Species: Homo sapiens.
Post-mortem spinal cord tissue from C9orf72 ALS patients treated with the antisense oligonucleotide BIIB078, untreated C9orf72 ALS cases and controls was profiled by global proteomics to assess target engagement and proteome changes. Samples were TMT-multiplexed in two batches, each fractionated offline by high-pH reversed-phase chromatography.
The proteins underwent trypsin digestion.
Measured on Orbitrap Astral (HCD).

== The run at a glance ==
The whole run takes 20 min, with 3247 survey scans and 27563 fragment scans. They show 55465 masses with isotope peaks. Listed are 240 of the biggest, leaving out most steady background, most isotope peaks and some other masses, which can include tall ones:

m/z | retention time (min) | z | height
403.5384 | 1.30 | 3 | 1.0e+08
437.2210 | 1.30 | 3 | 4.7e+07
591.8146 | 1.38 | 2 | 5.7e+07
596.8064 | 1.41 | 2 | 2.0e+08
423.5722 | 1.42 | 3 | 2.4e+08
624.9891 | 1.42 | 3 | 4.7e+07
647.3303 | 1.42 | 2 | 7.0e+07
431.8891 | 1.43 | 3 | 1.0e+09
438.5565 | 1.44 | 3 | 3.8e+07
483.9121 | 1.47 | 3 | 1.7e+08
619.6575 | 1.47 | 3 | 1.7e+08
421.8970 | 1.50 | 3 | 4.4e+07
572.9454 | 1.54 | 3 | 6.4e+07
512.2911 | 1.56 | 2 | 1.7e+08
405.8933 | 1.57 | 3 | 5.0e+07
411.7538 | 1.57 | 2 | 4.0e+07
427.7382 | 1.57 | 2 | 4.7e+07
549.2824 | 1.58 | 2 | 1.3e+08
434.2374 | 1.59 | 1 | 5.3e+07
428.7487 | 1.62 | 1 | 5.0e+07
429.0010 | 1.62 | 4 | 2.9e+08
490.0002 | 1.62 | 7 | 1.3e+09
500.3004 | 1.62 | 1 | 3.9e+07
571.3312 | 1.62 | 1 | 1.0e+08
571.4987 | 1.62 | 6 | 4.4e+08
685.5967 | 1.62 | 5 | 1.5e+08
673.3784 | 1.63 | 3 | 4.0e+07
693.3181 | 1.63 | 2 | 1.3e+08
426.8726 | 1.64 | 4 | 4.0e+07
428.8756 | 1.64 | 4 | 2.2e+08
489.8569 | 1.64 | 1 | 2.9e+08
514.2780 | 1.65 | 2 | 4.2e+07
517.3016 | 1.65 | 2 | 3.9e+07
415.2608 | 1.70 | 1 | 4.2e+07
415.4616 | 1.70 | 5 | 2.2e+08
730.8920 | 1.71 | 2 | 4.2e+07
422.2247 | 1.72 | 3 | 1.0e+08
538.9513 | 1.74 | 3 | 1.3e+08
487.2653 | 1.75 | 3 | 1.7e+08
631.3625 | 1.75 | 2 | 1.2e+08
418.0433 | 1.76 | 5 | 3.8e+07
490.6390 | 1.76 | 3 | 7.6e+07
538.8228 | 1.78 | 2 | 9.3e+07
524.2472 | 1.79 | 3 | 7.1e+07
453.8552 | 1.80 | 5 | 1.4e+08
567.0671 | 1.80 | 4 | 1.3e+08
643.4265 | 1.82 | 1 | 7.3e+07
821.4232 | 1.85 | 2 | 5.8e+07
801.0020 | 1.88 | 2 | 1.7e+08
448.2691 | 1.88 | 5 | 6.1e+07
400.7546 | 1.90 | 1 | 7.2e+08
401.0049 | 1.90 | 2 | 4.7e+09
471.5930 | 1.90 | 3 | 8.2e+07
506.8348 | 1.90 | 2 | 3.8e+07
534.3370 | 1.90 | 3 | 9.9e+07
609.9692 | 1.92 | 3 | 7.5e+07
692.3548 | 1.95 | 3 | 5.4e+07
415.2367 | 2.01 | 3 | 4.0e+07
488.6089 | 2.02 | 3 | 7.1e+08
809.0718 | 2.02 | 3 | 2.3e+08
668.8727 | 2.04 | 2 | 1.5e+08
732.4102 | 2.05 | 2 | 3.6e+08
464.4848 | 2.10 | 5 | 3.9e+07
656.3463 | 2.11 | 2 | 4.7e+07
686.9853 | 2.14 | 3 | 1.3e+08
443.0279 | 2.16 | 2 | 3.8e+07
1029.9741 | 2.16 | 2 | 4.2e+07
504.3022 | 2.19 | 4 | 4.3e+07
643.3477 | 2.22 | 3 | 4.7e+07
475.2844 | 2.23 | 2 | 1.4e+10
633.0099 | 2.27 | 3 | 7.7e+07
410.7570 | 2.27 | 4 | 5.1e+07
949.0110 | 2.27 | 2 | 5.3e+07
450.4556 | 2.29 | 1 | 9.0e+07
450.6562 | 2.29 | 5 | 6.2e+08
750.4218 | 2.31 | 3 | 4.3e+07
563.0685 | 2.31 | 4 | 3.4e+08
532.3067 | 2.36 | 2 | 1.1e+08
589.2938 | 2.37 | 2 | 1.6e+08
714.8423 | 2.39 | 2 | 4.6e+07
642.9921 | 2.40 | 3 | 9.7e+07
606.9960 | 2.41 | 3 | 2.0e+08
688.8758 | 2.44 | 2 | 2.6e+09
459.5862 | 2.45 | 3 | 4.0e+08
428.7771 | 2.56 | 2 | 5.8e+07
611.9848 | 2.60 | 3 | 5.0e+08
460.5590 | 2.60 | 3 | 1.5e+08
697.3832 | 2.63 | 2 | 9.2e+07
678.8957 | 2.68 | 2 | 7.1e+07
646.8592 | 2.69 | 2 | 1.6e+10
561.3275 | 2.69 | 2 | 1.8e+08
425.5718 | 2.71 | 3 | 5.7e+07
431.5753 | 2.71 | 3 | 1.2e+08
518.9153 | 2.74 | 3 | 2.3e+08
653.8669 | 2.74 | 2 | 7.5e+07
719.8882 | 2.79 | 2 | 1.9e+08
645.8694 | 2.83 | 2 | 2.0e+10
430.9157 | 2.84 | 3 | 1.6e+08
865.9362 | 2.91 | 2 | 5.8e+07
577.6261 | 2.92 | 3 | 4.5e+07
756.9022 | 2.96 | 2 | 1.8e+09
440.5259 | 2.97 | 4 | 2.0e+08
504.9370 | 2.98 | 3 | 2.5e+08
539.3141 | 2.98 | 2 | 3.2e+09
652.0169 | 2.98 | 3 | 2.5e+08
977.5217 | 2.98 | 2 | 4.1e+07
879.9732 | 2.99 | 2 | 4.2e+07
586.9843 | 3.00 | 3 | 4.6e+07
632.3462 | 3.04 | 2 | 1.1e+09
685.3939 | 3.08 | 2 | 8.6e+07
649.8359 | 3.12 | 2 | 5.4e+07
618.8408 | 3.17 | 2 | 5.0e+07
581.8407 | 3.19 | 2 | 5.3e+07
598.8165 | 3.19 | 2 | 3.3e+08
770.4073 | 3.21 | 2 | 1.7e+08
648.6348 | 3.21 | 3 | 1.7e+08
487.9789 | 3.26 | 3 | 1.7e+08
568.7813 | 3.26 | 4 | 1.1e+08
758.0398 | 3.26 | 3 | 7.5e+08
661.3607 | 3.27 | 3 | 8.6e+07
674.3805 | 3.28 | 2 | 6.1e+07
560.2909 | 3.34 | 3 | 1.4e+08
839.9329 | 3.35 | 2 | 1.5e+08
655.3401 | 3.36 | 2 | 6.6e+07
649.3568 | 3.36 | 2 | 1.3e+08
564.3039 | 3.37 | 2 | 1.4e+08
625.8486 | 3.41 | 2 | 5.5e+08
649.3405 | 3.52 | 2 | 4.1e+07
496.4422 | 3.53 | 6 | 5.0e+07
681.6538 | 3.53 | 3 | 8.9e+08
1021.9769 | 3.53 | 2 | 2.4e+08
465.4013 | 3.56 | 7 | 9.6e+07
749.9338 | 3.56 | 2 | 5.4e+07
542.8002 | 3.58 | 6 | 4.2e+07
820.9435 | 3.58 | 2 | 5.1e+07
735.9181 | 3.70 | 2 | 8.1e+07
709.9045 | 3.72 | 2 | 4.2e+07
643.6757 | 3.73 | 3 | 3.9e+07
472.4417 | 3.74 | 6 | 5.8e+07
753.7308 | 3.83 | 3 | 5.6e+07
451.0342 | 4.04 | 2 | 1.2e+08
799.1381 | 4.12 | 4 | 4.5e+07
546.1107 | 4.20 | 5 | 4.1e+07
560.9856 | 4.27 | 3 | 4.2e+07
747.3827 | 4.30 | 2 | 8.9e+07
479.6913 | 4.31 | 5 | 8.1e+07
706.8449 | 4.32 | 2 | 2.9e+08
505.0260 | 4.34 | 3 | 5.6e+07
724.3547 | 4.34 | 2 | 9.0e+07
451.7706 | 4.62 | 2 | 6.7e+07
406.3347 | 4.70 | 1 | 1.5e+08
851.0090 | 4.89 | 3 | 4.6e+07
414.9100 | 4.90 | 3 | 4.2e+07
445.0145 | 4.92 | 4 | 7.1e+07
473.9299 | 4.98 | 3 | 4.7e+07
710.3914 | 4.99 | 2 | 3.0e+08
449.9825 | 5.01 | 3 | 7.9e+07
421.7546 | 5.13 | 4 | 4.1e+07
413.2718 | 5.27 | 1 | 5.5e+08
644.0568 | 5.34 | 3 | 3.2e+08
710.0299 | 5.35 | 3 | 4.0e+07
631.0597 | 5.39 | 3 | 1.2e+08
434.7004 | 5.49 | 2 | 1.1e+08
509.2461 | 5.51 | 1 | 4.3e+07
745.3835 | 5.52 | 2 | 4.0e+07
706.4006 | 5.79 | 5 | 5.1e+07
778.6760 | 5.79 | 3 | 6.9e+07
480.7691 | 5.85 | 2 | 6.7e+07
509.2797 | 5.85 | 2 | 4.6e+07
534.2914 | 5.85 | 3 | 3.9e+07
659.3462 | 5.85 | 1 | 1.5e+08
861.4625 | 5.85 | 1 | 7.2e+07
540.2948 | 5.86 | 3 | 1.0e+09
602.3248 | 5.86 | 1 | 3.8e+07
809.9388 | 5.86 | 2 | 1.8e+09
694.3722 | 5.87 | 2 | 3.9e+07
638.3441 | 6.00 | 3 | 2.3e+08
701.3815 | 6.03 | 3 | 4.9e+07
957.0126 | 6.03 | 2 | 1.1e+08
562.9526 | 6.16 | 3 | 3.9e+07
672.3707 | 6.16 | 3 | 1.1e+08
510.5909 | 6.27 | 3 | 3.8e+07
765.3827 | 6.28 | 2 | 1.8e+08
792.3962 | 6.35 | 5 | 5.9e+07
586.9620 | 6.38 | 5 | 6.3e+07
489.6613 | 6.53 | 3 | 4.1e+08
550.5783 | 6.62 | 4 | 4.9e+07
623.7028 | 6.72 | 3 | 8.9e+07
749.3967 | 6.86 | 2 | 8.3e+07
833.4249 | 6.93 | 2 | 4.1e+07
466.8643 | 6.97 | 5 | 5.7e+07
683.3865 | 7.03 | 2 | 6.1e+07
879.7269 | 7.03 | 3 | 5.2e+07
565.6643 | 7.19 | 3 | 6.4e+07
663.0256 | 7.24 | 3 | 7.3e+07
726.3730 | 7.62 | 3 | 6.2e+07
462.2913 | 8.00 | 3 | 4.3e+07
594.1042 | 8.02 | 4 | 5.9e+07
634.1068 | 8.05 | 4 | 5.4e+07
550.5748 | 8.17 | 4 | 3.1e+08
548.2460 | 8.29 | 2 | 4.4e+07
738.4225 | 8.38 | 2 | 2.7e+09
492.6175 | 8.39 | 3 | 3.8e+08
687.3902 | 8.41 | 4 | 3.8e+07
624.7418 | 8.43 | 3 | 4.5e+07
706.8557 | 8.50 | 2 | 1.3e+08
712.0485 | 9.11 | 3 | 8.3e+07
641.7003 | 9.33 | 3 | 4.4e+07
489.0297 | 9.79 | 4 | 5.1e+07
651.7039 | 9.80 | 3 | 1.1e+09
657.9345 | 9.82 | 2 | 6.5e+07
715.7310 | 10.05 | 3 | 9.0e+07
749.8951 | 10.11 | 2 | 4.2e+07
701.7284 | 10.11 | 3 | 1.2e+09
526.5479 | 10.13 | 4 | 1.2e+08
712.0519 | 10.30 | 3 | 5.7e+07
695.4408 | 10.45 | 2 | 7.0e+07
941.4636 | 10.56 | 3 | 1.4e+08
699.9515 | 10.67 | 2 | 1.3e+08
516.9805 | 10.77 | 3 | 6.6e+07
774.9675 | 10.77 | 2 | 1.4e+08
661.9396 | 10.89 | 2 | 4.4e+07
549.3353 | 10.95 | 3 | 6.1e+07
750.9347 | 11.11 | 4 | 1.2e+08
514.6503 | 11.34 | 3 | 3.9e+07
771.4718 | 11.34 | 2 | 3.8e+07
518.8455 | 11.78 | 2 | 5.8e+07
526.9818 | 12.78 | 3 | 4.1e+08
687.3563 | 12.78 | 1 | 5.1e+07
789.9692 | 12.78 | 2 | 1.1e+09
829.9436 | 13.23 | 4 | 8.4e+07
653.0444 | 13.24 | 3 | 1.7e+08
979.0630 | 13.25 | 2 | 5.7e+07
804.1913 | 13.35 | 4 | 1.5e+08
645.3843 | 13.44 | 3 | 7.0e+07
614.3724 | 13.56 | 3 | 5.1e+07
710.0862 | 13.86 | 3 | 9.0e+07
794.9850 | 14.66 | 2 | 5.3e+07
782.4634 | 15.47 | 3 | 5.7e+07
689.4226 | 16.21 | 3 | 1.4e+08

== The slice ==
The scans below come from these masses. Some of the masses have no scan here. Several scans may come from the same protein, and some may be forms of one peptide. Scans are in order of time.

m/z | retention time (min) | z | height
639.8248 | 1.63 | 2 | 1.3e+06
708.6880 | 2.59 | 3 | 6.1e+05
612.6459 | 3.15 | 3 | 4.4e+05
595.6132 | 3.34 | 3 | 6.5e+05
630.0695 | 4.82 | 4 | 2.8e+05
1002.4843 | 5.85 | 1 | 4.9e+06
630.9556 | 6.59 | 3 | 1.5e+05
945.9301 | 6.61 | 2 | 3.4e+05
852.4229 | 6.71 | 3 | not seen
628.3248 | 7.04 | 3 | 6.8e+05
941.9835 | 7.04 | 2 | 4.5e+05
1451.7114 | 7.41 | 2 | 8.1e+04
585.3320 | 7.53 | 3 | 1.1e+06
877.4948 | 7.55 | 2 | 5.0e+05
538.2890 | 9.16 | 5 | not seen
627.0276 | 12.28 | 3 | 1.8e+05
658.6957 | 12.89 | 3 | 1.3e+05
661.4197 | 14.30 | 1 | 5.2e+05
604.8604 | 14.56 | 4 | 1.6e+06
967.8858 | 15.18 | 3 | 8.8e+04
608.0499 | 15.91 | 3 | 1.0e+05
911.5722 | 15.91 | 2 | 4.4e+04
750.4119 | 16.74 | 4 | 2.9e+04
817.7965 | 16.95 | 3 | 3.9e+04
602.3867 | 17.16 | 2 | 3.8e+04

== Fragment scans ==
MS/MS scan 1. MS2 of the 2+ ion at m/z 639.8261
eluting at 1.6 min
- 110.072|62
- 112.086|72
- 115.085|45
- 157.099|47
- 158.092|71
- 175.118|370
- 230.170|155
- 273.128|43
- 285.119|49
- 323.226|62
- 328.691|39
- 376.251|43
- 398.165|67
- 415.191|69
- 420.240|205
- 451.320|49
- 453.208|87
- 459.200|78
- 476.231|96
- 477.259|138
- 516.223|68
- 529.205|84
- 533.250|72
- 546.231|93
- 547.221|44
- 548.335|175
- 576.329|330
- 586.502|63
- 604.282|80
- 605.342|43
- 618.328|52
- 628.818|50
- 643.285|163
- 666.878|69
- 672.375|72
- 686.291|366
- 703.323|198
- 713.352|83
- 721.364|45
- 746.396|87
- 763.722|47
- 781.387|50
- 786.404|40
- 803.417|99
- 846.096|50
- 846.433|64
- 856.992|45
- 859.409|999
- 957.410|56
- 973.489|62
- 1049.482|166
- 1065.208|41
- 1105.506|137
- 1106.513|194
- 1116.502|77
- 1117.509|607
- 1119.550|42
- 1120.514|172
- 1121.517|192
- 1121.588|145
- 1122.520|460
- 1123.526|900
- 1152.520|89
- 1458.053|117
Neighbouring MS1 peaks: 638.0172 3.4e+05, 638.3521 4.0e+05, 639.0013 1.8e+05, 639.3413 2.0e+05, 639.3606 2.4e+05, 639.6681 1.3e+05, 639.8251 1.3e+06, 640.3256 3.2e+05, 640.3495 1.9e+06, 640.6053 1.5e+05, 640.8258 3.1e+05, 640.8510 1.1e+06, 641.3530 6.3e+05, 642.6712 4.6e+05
Peak labels: 175.118 (y1) | 476.231 (y4) | 533.250 (y5) | 703.323 (y7) | 859.409 (y9) | 420.240 (b1) | 477.259 (b2) | 576.329 (b3) | 746.396 (b5) | 803.417 (b6) | 973.489 (b8) | 158.092 (y1-NH3) | 459.200 (y4-NH3) | 516.223 (y5-NH3) | 686.291 (y7-NH3) | 548.335 (a3) | 285.119 (int(GGP[Oxidation]G)) | 398.165 (int(P[Oxidation]GGP[Oxidation]G)) | 529.205 (int(P[Oxidation]GGP[Oxidation]GM)) | 112.086 (imm. R-NH3)
Peptide call: [TMTpro]-DGVP[Oxidation]GGP[Oxidation]GMR [0.70]
Protein: Collagen alpha-1(III) chain (COL3A1, P02461), if the peptide is right

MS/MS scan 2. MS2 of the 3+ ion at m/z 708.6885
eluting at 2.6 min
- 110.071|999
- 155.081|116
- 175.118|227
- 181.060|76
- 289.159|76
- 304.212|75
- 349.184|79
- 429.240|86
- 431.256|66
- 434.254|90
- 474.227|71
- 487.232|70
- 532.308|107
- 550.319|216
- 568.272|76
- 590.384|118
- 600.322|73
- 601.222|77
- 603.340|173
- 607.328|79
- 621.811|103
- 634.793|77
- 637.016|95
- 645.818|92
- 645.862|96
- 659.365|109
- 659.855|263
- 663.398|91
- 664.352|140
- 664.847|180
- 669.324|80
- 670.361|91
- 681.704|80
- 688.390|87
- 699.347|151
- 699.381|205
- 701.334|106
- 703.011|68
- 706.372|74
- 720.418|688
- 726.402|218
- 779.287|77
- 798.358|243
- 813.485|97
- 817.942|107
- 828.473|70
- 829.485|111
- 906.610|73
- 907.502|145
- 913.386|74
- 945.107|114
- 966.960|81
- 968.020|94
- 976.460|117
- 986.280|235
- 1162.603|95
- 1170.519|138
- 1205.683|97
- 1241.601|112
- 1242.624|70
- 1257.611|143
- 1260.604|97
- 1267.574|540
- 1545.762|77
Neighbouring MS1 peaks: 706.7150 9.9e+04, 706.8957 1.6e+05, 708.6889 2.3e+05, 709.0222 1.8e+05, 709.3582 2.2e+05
Peak labels: 175.118 (y1) | 568.272 (y4) | 669.324 (y5) | 798.358 (y6) | 913.386 (y7) | 1170.519 (y10) | 1267.574 (y11) | 550.319 (b3) | 663.398 (b4) | 720.418 (b5) | 429.240 (b6^2) | 431.256 (b2-H2O) | 532.308 (b3-H2O) | 703.011 (precursor-NH3^3) | 155.081 (int(PG)) | 110.071 (imm. H)
Peptide call: [TMTpro]-SGTLGHPGSLDETTYER [0.99]
Protein: Frataxin, mitochondrial (FXN, Q16595)

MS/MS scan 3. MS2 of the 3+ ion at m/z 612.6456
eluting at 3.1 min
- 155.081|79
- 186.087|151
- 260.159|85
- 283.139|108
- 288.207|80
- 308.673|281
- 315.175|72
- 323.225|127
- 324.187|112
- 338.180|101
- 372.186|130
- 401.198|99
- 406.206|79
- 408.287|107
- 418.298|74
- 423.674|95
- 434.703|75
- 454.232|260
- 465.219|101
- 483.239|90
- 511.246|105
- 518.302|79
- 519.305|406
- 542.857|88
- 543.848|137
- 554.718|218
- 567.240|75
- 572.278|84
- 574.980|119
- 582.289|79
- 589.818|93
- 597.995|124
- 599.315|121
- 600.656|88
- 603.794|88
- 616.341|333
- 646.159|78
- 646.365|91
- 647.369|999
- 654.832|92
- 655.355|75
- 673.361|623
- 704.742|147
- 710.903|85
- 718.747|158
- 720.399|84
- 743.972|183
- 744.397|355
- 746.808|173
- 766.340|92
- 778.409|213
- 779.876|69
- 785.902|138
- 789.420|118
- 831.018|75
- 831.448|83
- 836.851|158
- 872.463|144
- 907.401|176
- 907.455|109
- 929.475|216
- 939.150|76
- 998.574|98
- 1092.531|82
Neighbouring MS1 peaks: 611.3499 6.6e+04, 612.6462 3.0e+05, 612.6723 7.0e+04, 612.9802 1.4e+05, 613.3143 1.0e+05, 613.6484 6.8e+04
Peak labels: 616.341 (y6) | 308.673 (y6^2) | 673.361 (y7) | 744.397 (y8) | 872.463 (y10) | 929.475 (y11) | 519.305 (b2) | 647.369 (b3) | 778.409 (b4) | 907.455 (b5) | 1092.531 (b8) | 599.315 (y6-NH3) | 655.355 (y7-H2O) | 155.081 (int(GP)) | 186.087 (int(GGA))
Peptide call: [TMTpro]-VDQMEGGAAGPSASVR [0.99]
Protein: SUN domain-containing protein 1 (SUN1, O94901)

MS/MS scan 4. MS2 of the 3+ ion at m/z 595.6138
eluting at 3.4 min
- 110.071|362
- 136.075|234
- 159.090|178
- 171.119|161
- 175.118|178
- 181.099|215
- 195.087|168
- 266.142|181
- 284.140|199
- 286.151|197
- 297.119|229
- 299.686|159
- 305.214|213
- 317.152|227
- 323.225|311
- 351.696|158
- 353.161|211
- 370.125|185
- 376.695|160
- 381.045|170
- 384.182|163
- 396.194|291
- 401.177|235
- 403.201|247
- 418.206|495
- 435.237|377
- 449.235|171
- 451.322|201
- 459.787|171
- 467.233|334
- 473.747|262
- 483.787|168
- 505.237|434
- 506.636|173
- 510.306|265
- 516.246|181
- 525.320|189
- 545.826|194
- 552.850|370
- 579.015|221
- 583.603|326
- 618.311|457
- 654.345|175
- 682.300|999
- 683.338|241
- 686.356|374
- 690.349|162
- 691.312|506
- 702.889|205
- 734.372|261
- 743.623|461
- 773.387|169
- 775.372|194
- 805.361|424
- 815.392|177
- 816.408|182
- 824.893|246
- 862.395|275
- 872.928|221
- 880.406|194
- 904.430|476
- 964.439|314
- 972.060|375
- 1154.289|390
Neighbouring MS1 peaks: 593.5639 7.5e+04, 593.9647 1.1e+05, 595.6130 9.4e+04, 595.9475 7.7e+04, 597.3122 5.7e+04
Peak labels: 175.118 (y1) | 418.206 (y3) | 505.237 (y4) | 691.312 (y5) | 805.361 (y6) | 904.430 (y7) | 682.300 (b3) | 880.406 (b5) | 286.151 (y2-H2O) | 401.177 (y3-NH3) | 816.408 (b5-CH4SO) | 862.395 (b5-H2O) | 159.090 (imm. W) | 305.214 (cleaved tag)
Peptide call: [TMTpro]-M[Oxidation]DDPTVNWSNER as its M+1 isotope [0.99]
Protein: Eukaryotic peptide chain release factor GTP-binding subunit ERF3A (GSPT1, P15170)

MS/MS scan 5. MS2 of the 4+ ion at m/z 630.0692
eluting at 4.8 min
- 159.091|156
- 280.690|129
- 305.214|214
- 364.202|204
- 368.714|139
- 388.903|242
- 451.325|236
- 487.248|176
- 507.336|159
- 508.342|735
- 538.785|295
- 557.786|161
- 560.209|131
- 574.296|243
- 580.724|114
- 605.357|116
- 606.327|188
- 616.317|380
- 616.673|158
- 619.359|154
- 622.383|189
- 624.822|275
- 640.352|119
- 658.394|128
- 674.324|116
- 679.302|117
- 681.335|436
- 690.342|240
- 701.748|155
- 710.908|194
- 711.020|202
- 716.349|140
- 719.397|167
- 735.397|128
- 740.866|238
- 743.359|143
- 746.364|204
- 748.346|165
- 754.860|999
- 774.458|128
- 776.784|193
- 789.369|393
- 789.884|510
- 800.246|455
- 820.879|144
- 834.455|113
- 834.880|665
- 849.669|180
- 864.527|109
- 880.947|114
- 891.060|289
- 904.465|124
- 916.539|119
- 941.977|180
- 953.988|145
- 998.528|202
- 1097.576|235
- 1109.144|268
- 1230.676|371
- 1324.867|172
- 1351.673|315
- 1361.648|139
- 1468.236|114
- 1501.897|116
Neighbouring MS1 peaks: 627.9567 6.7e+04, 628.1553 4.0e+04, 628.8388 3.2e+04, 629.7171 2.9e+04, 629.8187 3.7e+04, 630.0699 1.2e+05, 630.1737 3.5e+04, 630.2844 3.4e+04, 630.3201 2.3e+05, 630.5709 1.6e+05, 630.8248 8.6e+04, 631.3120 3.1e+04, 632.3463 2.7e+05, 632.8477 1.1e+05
Peak labels: 451.325 (y1) | 508.342 (y2) | 622.383 (y3) | 368.714 (y4^2) | 719.397 (b3) | 538.785 (b6^2) | 574.296 (b7^2) | 624.822 (b8^2) | 690.342 (b9^2) | 754.860 (b10^2) | 834.880 (b11^2) | 605.357 (y3-NH3) | 616.317 (b8-NH3^2) | 1361.648 (b9-H2O) | 681.335 (b9-H2O^2) | 746.364 (b10-NH3^2) | 305.214 (cleaved tag)
Peptide call: [TMTpro]-EREDEIATMEC[Carbamidomethyl]INNGK[TMTpro] [0.99]
Protein: 4-trimethylaminobutyraldehyde dehydrogenase (ALDH9A1, P49189)

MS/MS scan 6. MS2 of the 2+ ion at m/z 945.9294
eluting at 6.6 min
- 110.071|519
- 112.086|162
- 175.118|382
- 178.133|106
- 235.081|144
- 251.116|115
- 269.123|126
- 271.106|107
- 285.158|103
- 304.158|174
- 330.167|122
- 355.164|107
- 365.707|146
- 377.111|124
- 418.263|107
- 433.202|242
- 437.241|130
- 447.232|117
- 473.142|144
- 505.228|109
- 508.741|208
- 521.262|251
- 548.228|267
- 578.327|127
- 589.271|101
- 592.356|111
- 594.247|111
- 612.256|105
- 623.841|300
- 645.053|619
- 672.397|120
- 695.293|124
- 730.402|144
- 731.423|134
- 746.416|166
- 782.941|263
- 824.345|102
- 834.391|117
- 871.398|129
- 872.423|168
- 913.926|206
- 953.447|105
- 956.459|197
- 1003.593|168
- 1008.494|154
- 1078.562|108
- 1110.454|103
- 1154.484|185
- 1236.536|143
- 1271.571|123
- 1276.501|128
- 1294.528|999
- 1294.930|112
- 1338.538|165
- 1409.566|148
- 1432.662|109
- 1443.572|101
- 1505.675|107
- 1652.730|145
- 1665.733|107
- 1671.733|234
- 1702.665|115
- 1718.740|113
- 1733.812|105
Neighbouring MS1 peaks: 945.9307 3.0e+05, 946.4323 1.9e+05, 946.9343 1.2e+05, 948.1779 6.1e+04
Peak labels: 175.118 (y1) | 304.158 (y2) | 433.202 (y3) | 548.228 (y4) | 695.293 (y5) | 824.345 (y6) | 1154.484 (y9) | 1294.528 (y11-CH4SO) | 730.402 (b5-CH4SO) | 1652.730 (b12-CH4SO) | 913.926 (precursor-CH4SO^2) | 112.086 (imm. R-NH3)
Peptide call: [TMTpro]-LDGM[Oxidation]GC[Carbamidomethyl]LEFDEER [0.90]
Protein: Core-binding factor subunit beta (CBFB, Q13951)

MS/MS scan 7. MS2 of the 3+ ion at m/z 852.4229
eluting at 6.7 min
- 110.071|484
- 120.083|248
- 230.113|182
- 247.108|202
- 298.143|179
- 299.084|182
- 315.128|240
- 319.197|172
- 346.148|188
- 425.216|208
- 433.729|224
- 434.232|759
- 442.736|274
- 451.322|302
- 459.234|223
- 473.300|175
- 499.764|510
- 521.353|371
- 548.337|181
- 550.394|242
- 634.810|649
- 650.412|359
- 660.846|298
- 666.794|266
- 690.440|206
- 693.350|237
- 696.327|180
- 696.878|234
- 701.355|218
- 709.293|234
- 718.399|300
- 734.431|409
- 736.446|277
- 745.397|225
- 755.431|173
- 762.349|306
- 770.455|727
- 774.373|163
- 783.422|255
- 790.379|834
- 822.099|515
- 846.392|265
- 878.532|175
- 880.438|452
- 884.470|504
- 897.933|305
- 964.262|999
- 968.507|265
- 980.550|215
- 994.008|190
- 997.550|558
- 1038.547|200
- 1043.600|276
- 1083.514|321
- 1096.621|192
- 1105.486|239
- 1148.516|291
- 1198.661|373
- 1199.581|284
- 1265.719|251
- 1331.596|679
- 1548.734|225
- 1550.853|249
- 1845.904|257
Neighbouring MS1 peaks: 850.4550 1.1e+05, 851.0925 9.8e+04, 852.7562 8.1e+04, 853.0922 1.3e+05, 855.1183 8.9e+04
Peak labels: 425.216 (y3) | 790.379 (y6) | 1105.486 (y9) | 1331.596 (y11) | 783.422 (b4) | 884.470 (b5) | 997.550 (b6) | 1096.621 (b7) | 755.431 (a4) | 110.071 (imm. H)
Peptide call: [TMTpro]-VDTYTLVQPEAEDHVESYR [0.90]
Protein: NFX1-type zinc finger-containing protein 1 (ZNFX1, Q9P2E3)

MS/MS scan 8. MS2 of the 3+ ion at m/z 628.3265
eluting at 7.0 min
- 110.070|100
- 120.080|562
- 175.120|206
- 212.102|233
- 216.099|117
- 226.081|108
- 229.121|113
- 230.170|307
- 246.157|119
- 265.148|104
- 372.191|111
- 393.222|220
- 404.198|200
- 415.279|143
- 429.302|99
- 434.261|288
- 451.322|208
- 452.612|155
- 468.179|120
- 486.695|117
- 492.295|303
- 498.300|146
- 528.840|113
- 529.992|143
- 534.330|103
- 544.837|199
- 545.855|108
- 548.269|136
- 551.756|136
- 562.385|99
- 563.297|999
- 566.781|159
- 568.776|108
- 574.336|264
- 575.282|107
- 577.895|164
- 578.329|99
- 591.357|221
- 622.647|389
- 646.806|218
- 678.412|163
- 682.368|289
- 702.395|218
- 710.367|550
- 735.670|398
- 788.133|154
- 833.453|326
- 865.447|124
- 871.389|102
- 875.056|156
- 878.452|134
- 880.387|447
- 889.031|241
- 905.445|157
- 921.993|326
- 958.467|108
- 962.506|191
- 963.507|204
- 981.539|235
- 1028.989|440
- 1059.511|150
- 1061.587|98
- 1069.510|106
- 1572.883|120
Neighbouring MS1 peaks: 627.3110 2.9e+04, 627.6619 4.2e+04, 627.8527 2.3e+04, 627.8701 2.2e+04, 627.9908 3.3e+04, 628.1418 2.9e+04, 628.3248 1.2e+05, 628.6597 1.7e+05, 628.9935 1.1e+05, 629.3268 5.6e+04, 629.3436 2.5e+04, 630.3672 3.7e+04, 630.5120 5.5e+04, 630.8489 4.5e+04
Peak labels: 175.120 (y1) | 246.157 (y2) | 393.222 (y3) | 492.295 (y4) | 591.357 (y5) | 833.453 (y7) | 962.506 (y8) | 434.261 (b1) | 563.297 (b2) | 710.367 (b3) | 574.336 (y5-NH3) | 702.395 (y6-NH3) | 1059.511 (y9-NH3) | 682.368 (a3) | 622.647 (precursor-NH3^3) | 120.080 (imm. F) | 963.507 (y8 M+1)
Peptide call: [TMTpro]-EEFPNENQVVFAR [0.99]
Protein: Endoplasmic reticulum resident protein 44 (ERP44, Q9BS26)

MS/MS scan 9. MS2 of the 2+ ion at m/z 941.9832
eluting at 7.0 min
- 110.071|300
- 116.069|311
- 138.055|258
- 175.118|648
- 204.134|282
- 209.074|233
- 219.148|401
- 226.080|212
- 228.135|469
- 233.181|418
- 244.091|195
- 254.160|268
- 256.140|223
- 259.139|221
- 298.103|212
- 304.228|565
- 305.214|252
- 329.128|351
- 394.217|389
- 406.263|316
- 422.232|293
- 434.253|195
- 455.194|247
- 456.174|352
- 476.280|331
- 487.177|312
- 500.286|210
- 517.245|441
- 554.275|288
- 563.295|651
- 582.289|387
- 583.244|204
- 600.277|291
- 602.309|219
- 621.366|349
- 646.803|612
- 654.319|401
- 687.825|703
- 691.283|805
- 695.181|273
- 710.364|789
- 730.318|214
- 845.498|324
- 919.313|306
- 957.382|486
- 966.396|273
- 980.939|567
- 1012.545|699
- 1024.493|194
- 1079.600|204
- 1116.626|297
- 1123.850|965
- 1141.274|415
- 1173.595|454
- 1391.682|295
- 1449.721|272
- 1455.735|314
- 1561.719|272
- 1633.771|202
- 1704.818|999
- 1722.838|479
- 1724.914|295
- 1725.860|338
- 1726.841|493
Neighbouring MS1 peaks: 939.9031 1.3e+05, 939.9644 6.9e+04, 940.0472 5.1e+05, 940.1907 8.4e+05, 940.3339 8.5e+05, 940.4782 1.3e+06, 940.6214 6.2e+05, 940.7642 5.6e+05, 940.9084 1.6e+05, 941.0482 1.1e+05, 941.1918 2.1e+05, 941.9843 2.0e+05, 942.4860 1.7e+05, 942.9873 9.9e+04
Same neutral mass as scan 8, in a different charge state and at about the same time. Recurring here: that scan's b1, b2, b3 and y1.
Peak labels: 175.118 (y1) | 1173.595 (y10) | 1449.721 (y12) | 434.253 (b1) | 563.295 (b2) | 710.364 (b3) | 1391.682 (b9) | 406.263 (a1) | 305.214 (cleaved tag)
Peptide call: [TMTpro]-EEFPNENQVVFAR [0.90]
Protein: Endoplasmic reticulum resident protein 44 (ERP44, Q9BS26)

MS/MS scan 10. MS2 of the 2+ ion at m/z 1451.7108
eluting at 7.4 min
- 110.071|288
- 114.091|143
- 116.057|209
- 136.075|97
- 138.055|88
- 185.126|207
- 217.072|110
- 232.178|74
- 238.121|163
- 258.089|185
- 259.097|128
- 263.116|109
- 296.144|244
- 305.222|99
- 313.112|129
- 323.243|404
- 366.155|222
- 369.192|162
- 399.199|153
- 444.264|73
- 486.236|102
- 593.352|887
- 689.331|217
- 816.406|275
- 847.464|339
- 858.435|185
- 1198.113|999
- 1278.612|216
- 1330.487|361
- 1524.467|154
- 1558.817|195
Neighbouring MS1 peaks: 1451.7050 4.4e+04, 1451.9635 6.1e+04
Peak labels: none
Peptide call: none found

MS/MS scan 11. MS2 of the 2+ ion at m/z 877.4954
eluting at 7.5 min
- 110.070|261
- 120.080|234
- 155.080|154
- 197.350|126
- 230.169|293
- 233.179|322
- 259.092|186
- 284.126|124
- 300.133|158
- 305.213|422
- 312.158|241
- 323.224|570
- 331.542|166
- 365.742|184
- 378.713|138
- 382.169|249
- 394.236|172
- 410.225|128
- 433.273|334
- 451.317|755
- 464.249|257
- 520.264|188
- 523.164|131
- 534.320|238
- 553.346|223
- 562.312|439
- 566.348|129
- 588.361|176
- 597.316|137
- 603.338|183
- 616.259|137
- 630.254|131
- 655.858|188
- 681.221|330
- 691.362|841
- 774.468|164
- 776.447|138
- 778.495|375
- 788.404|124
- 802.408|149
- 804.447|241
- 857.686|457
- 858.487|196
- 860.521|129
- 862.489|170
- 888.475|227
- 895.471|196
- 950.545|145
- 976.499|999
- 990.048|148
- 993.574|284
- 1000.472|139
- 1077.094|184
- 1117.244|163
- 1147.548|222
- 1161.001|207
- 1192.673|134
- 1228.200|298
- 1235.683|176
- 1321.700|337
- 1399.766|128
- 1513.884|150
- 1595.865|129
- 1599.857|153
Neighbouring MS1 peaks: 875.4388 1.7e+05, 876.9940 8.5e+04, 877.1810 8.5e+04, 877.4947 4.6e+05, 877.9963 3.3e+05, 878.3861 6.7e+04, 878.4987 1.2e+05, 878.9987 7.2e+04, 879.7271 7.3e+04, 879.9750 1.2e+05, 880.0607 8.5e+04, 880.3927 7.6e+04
Peak labels: 451.317 (y1) | 566.348 (y2) | 778.495 (y4) | 950.545 (y6) | 1192.673 (y8) | 1321.700 (y9) | 433.273 (b1) | 562.312 (b2) | 691.362 (b3) | 804.447 (b4) | 976.499 (b6) | 534.320 (a2) | 776.447 (a4) | 305.213 (cleaved tag)
Peptide call: [TMTpro]-QEELGDLVDK[TMTpro] [0.99]
Protein: Huntingtin-interacting protein 1 (HIP1, O00291)

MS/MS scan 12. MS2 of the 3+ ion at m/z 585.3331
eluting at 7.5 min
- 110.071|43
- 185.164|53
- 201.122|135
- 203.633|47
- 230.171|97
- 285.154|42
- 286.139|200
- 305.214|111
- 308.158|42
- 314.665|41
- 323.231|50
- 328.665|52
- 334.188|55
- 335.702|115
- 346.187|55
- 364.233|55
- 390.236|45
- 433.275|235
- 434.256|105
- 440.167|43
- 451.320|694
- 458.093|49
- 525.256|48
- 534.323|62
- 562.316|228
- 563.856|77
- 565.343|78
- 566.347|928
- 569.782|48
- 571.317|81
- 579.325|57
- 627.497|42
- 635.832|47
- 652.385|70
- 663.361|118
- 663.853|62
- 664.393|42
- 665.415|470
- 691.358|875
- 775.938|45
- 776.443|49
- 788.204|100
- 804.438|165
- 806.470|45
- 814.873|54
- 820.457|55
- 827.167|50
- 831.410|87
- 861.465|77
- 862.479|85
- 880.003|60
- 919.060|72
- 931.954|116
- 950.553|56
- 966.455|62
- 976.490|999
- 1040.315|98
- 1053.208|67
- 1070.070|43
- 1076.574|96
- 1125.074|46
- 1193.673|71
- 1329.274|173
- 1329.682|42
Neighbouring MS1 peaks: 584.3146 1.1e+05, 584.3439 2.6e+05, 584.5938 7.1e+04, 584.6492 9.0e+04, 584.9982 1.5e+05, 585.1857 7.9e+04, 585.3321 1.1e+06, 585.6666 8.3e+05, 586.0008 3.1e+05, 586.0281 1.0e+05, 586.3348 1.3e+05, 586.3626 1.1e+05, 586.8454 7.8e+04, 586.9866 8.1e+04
The same neutral mass as scan 11, in a different charge state and at about the same time. Recurring here: scan 11's b1, b2, b3, b4, b6, y1, y2 and y6.
Peak labels: 451.320 (y1) | 566.347 (y2) | 665.415 (y3) | 950.553 (y6) | 433.275 (b1) | 562.316 (b2) | 691.358 (b3) | 804.438 (b4) | 861.465 (b5) | 976.490 (b6) | 534.323 (a2) | 663.361 (a3) | 776.443 (a4) | 579.325 (precursor-H2O^3) | 286.139 (int(LGD)) | 305.214 (cleaved tag)
Peptide call: [TMTpro]-QEELGDLVDK[TMTpro] [0.99]
Protein: Huntingtin-interacting protein 1 (HIP1, O00291)

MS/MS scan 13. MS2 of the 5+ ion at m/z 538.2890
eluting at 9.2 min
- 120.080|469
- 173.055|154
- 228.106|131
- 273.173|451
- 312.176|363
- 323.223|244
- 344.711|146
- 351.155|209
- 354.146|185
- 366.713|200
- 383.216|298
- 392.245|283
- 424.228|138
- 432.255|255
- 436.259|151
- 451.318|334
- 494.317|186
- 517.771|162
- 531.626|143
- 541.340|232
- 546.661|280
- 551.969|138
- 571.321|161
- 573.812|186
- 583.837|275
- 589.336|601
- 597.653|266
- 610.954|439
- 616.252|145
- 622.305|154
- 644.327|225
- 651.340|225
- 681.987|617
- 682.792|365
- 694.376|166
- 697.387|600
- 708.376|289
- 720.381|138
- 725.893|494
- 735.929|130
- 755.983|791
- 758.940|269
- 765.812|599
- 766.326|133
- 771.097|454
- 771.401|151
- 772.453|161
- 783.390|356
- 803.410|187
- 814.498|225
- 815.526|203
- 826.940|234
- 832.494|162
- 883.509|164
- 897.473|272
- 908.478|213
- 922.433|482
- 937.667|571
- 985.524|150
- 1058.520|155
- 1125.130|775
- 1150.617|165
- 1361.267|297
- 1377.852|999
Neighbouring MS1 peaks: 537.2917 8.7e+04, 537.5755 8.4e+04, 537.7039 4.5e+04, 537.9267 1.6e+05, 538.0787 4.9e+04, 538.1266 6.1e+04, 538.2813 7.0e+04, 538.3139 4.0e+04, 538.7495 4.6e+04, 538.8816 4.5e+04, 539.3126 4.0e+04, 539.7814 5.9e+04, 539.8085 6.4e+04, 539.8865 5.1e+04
Peak labels: 312.176 (y2) | 383.216 (y3) | 644.327 (y5) | 922.433 (y7) | 551.969 (y10^3) | 597.653 (y11^3) | 436.259 (b1) | 651.340 (b3) | 897.473 (b5) | 517.771 (b6^2) | 883.509 (b9^2) | 589.336 (b9^3) | 120.080 (imm. F)
Peptide call: [TMTpro]-MNTVFHIWK[TMTpro]YDNFAHR [0.99]
Protein: Protein NipSnap homolog 3A (NIPSNAP3A, Q9UFN0)

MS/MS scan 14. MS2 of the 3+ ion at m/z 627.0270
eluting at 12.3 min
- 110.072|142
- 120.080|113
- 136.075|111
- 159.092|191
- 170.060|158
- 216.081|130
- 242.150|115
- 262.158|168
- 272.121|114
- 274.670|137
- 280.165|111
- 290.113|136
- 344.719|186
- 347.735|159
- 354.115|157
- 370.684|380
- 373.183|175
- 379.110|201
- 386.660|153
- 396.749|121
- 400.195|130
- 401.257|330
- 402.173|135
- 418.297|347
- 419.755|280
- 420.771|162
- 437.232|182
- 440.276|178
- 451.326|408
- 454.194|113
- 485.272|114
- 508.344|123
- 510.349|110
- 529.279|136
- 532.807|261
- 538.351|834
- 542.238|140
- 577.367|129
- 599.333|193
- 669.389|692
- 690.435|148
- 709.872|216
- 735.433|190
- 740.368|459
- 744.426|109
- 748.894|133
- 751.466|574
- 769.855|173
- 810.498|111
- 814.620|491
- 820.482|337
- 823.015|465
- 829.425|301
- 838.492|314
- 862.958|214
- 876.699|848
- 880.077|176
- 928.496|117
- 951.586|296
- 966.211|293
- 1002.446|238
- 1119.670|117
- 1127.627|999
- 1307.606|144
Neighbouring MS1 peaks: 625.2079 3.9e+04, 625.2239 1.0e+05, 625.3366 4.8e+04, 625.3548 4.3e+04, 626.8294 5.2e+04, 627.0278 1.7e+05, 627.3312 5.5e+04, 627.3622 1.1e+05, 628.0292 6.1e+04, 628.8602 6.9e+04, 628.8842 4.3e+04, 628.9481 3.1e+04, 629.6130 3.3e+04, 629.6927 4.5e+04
Peak labels: 451.326 (y1) | 538.351 (y2) | 669.389 (y3) | 829.425 (y4) | 928.496 (y5) | 418.297 (b1) | 751.466 (b4) | 838.492 (b5) | 951.586 (b6) | 820.482 (b5-H2O) | 810.498 (a5) | 379.110 (int(C[Carbamidomethyl]MS)) | 136.075 (imm. Y)
Peptide call: [TMTpro]-LLYGSLVC[Carbamidomethyl]MSK[TMTpro] [0.99]
Protein: NFX1-type zinc finger-containing protein 1 (ZNFX1, Q9P2E3)

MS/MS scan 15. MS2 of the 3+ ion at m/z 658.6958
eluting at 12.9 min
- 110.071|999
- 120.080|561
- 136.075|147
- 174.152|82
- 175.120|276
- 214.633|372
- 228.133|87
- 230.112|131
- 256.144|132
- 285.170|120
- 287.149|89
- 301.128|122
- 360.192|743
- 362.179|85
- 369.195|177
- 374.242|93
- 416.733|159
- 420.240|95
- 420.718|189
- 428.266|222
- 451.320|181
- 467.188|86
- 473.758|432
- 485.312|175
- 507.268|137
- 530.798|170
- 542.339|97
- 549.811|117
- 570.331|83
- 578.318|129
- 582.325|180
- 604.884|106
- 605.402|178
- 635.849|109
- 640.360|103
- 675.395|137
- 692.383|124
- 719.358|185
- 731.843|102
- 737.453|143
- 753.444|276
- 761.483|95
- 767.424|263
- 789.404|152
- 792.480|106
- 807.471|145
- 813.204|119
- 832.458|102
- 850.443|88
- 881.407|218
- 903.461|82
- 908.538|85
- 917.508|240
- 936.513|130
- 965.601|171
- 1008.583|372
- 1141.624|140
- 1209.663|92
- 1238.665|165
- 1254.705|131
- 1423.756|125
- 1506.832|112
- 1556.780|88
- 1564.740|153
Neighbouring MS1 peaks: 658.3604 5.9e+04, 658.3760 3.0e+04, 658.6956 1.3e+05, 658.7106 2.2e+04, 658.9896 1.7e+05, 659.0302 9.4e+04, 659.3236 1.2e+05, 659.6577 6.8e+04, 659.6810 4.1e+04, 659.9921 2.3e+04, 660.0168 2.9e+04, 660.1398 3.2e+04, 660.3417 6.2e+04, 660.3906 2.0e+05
Peak labels: 175.120 (y1) | 507.268 (y4) | 767.424 (y6) | 1141.624 (y9) | 1254.705 (y10) | 582.325 (b2) | 360.192 (b3^2) | 832.458 (b4) | 416.733 (b4^2) | 473.758 (b5^2) | 362.179 (y3-NH3) | 374.242 (int(LFL)) | 110.071 (imm. H) | 120.080 (imm. F) | 136.075 (imm. Y)
Peptide call: [TMTpro]-YNHLNLFLFQGFR as its M+1 isotope [0.99]
Protein: Piezo-type mechanosensitive ion channel component 1 (PIEZO1, Q92508)

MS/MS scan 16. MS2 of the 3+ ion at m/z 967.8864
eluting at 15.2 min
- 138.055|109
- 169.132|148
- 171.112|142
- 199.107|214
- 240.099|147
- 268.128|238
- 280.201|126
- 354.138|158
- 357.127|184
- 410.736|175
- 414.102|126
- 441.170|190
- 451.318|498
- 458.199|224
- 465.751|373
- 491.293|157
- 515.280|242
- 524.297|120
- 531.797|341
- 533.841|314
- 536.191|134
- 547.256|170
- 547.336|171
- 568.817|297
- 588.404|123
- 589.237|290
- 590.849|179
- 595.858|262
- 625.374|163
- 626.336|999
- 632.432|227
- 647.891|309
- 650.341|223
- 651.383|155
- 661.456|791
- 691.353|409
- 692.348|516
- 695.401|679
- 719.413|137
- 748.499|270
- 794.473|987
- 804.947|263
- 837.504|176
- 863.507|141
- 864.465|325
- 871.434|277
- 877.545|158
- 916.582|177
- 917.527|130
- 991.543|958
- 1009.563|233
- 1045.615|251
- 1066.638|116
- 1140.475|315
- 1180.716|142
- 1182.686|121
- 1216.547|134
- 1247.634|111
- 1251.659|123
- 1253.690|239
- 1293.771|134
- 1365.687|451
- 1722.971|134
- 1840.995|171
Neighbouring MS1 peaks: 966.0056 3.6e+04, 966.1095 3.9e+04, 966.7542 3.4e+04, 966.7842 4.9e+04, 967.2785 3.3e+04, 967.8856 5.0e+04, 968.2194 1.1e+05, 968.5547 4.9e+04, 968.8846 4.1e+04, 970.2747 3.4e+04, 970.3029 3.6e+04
Peak labels: 451.318 (y1) | 661.456 (y3) | 590.849 (y8^2) | 1293.771 (y9) | 695.401 (b3) | 794.473 (b4) | 1009.563 (b6) | 1251.659 (b8) | 877.545 (y5-H2O) | 991.543 (b6-H2O) | 1365.687 (b9-NH3) | 458.199 (int(SQQN))
Peptide call: [TMTpro]-NYLVSQQNMLLIPTSFSPLK[TMTpro] [0.90]
Protein: Protein NipSnap homolog 3A (NIPSNAP3A, Q9UFN0)

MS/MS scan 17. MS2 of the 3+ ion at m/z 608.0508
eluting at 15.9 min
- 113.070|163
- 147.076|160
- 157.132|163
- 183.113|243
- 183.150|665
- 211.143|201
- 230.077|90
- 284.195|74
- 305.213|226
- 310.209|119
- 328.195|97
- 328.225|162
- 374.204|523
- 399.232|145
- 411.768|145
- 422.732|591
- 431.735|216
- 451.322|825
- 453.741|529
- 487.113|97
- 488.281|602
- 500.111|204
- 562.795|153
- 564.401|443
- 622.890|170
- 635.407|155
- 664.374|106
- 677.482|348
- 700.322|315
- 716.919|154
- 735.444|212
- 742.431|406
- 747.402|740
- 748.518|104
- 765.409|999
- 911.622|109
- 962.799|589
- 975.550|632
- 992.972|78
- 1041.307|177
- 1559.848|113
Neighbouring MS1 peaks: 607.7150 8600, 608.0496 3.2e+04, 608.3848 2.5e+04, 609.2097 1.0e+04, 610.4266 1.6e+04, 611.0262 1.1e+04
Peak labels: 451.322 (y1) | 564.401 (y2) | 677.482 (y3) | 748.518 (y4) | 664.374 (b3) | 765.409 (b4) | 975.550 (b6) | 747.402 (b4-H2O) | 284.195 (int(LVA)) | 310.209 (int(PLV)) | 305.213 (cleaved tag)
Peptide call: [TMTpro]-DIMTPLVALLK[TMTpro] [0.99]
Protein: HEAT repeat-containing protein 3 (HEATR3, Q7Z4Q2)

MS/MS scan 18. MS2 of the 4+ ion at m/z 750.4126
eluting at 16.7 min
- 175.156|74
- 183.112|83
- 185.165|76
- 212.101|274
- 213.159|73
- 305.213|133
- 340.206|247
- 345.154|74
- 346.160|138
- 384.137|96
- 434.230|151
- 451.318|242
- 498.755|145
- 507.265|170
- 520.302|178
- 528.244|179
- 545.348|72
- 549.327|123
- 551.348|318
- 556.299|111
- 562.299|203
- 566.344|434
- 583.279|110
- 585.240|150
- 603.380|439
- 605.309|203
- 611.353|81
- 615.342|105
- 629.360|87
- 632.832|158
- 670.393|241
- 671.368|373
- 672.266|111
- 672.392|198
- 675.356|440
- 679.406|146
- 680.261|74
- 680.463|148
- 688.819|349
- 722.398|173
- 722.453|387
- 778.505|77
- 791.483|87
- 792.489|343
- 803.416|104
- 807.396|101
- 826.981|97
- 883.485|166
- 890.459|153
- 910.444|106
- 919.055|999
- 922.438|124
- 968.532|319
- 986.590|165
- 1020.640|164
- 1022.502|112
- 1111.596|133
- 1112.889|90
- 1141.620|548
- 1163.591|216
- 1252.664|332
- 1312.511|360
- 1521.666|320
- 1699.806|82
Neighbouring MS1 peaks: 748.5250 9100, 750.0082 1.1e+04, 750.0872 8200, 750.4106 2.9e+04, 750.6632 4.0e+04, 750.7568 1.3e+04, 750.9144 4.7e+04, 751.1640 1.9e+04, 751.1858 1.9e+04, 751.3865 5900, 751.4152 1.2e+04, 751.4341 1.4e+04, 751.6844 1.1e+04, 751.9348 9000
Peak labels: 451.318 (y1) | 566.344 (y2) | 968.532 (y6) | 1252.664 (y8) | 551.348 (b2) | 679.406 (b3) | 792.489 (b4) | 305.213 (cleaved tag)
Peptide call: [TMTpro]-FVQLINTVLNGDQHFMSALDK[TMTpro] [0.90]
Protein: Cullin-2 (CUL2, Q13617)

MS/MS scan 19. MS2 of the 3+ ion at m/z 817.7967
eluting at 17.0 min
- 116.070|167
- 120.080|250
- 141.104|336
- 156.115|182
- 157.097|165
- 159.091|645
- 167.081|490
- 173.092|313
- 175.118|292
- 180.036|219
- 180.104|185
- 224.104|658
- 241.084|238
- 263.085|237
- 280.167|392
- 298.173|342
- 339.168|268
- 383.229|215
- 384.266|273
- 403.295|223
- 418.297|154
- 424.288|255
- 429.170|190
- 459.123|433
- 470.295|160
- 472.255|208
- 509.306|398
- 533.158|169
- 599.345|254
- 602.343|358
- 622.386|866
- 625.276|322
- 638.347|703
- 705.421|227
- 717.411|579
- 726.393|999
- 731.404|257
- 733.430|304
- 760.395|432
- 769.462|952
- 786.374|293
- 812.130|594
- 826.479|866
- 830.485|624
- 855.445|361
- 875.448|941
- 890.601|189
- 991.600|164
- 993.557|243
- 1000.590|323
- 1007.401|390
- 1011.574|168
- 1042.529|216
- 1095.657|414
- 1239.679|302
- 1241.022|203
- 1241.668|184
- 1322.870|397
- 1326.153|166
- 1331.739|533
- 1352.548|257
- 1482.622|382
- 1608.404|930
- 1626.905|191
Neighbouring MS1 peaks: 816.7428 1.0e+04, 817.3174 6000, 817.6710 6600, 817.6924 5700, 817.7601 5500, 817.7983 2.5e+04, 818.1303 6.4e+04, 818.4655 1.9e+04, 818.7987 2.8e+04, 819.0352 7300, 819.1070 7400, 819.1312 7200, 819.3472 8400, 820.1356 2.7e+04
Peak labels: 175.118 (y1) | 717.411 (y6) | 830.485 (y7) | 1000.590 (y9) | 509.306 (b2) | 622.386 (b3) | 769.462 (b4) | 826.479 (b5) | 384.266 (y3-NH3) | 1239.679 (y11-H2O) | 812.130 (precursor-NH3^3) | 280.167 (int(PSL-H2O)) | 298.173 (int(PSL)) | 120.080 (imm. F)
Peptide call: [TMTpro]-GFLFGPSLAQELGLGC[Carbamidomethyl]VLIR [0.90]
Protein: Adenine phosphoribosyltransferase (APRT, P07741)

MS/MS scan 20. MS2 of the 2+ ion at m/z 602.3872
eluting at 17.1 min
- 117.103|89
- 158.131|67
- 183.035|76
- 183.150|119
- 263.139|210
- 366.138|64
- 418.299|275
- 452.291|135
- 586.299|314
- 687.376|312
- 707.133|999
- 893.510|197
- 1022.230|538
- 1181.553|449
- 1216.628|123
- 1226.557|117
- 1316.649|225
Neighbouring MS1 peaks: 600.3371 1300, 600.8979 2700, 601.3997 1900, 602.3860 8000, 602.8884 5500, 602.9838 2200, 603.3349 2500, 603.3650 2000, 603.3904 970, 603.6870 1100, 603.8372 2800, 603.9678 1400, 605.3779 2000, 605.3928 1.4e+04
Peak labels: none
Peptide call: no confident match

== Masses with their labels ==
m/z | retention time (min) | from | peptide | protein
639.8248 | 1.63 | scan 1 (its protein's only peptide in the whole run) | [TMTpro]-DGVP[Oxidation]GGP[Oxidation]GMR (uncertain) | COL3A1, if the peptide is right (rests on one peptide)
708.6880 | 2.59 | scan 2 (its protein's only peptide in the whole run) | [TMTpro]-SGTLGHPGSLDETTYER | FXN (rests on one peptide)
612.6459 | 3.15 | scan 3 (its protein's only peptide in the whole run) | [TMTpro]-VDQMEGGAAGPSASVR | SUN1 (rests on one peptide)
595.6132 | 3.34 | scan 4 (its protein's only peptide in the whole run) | [TMTpro]-M[Oxidation]DDPTVNWSNER as its M+1 isotope | GSPT1 (rests on one peptide)
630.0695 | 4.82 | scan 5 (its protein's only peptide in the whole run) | [TMTpro]-EREDEIATMEC[Carbamidomethyl]INNGK[TMTpro] | ALDH9A1 (rests on one peptide)
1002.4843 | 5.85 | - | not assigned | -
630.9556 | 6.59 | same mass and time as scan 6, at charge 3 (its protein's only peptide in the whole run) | [TMTpro]-LDGM[Oxidation]GC[Carbamidomethyl]LEFDEER | CBFB (rests on one peptide)
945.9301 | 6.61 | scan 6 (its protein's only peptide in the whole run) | [TMTpro]-LDGM[Oxidation]GC[Carbamidomethyl]LEFDEER | CBFB (rests on one peptide)
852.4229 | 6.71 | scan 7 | [TMTpro]-VDTYTLVQPEAEDHVESYR | ZNFX1
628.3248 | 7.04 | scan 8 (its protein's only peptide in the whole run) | [TMTpro]-EEFPNENQVVFAR | ERP44 (rests on one peptide)
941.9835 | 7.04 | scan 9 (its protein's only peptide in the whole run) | [TMTpro]-EEFPNENQVVFAR | ERP44 (rests on one peptide)
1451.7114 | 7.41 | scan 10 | not assigned | -
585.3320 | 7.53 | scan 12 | [TMTpro]-QEELGDLVDK[TMTpro] | HIP1
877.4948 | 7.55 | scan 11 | [TMTpro]-QEELGDLVDK[TMTpro] | HIP1
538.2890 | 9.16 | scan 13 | [TMTpro]-MNTVFHIWK[TMTpro]YDNFAHR | NIPSNAP3A
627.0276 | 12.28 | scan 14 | [TMTpro]-LLYGSLVC[Carbamidomethyl]MSK[TMTpro] | ZNFX1
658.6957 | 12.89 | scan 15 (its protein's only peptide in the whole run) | [TMTpro]-YNHLNLFLFQGFR as its M+1 isotope | PIEZO1 (rests on one peptide)
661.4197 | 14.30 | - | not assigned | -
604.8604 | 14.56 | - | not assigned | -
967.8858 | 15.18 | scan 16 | [TMTpro]-NYLVSQQNMLLIPTSFSPLK[TMTpro] | NIPSNAP3A
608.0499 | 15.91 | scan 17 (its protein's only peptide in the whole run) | [TMTpro]-DIMTPLVALLK[TMTpro] | HEATR3 (rests on one peptide)
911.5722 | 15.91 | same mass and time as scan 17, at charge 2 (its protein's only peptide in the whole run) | [TMTpro]-DIMTPLVALLK[TMTpro] | HEATR3 (rests on one peptide)
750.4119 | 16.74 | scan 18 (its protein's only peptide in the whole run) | [TMTpro]-FVQLINTVLNGDQHFMSALDK[TMTpro] | CUL2 (rests on one peptide)
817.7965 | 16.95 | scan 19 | [TMTpro]-GFLFGPSLAQELGLGC[Carbamidomethyl]VLIR | APRT
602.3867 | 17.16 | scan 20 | not assigned | -

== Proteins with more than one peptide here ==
- Scans 7 and 14: 2 peptides of NFX1-type zinc finger-containing protein 1 (ZNFX1, Q9P2E3). These scans cover residues 316-334 and 448-458 of its 1918 residues.
- Scans 13 and 16: 2 peptides of Protein NipSnap homolog 3A (NIPSNAP3A, Q9UFN0). These scans cover residues 81-96 and 228-247 of its 247 residues.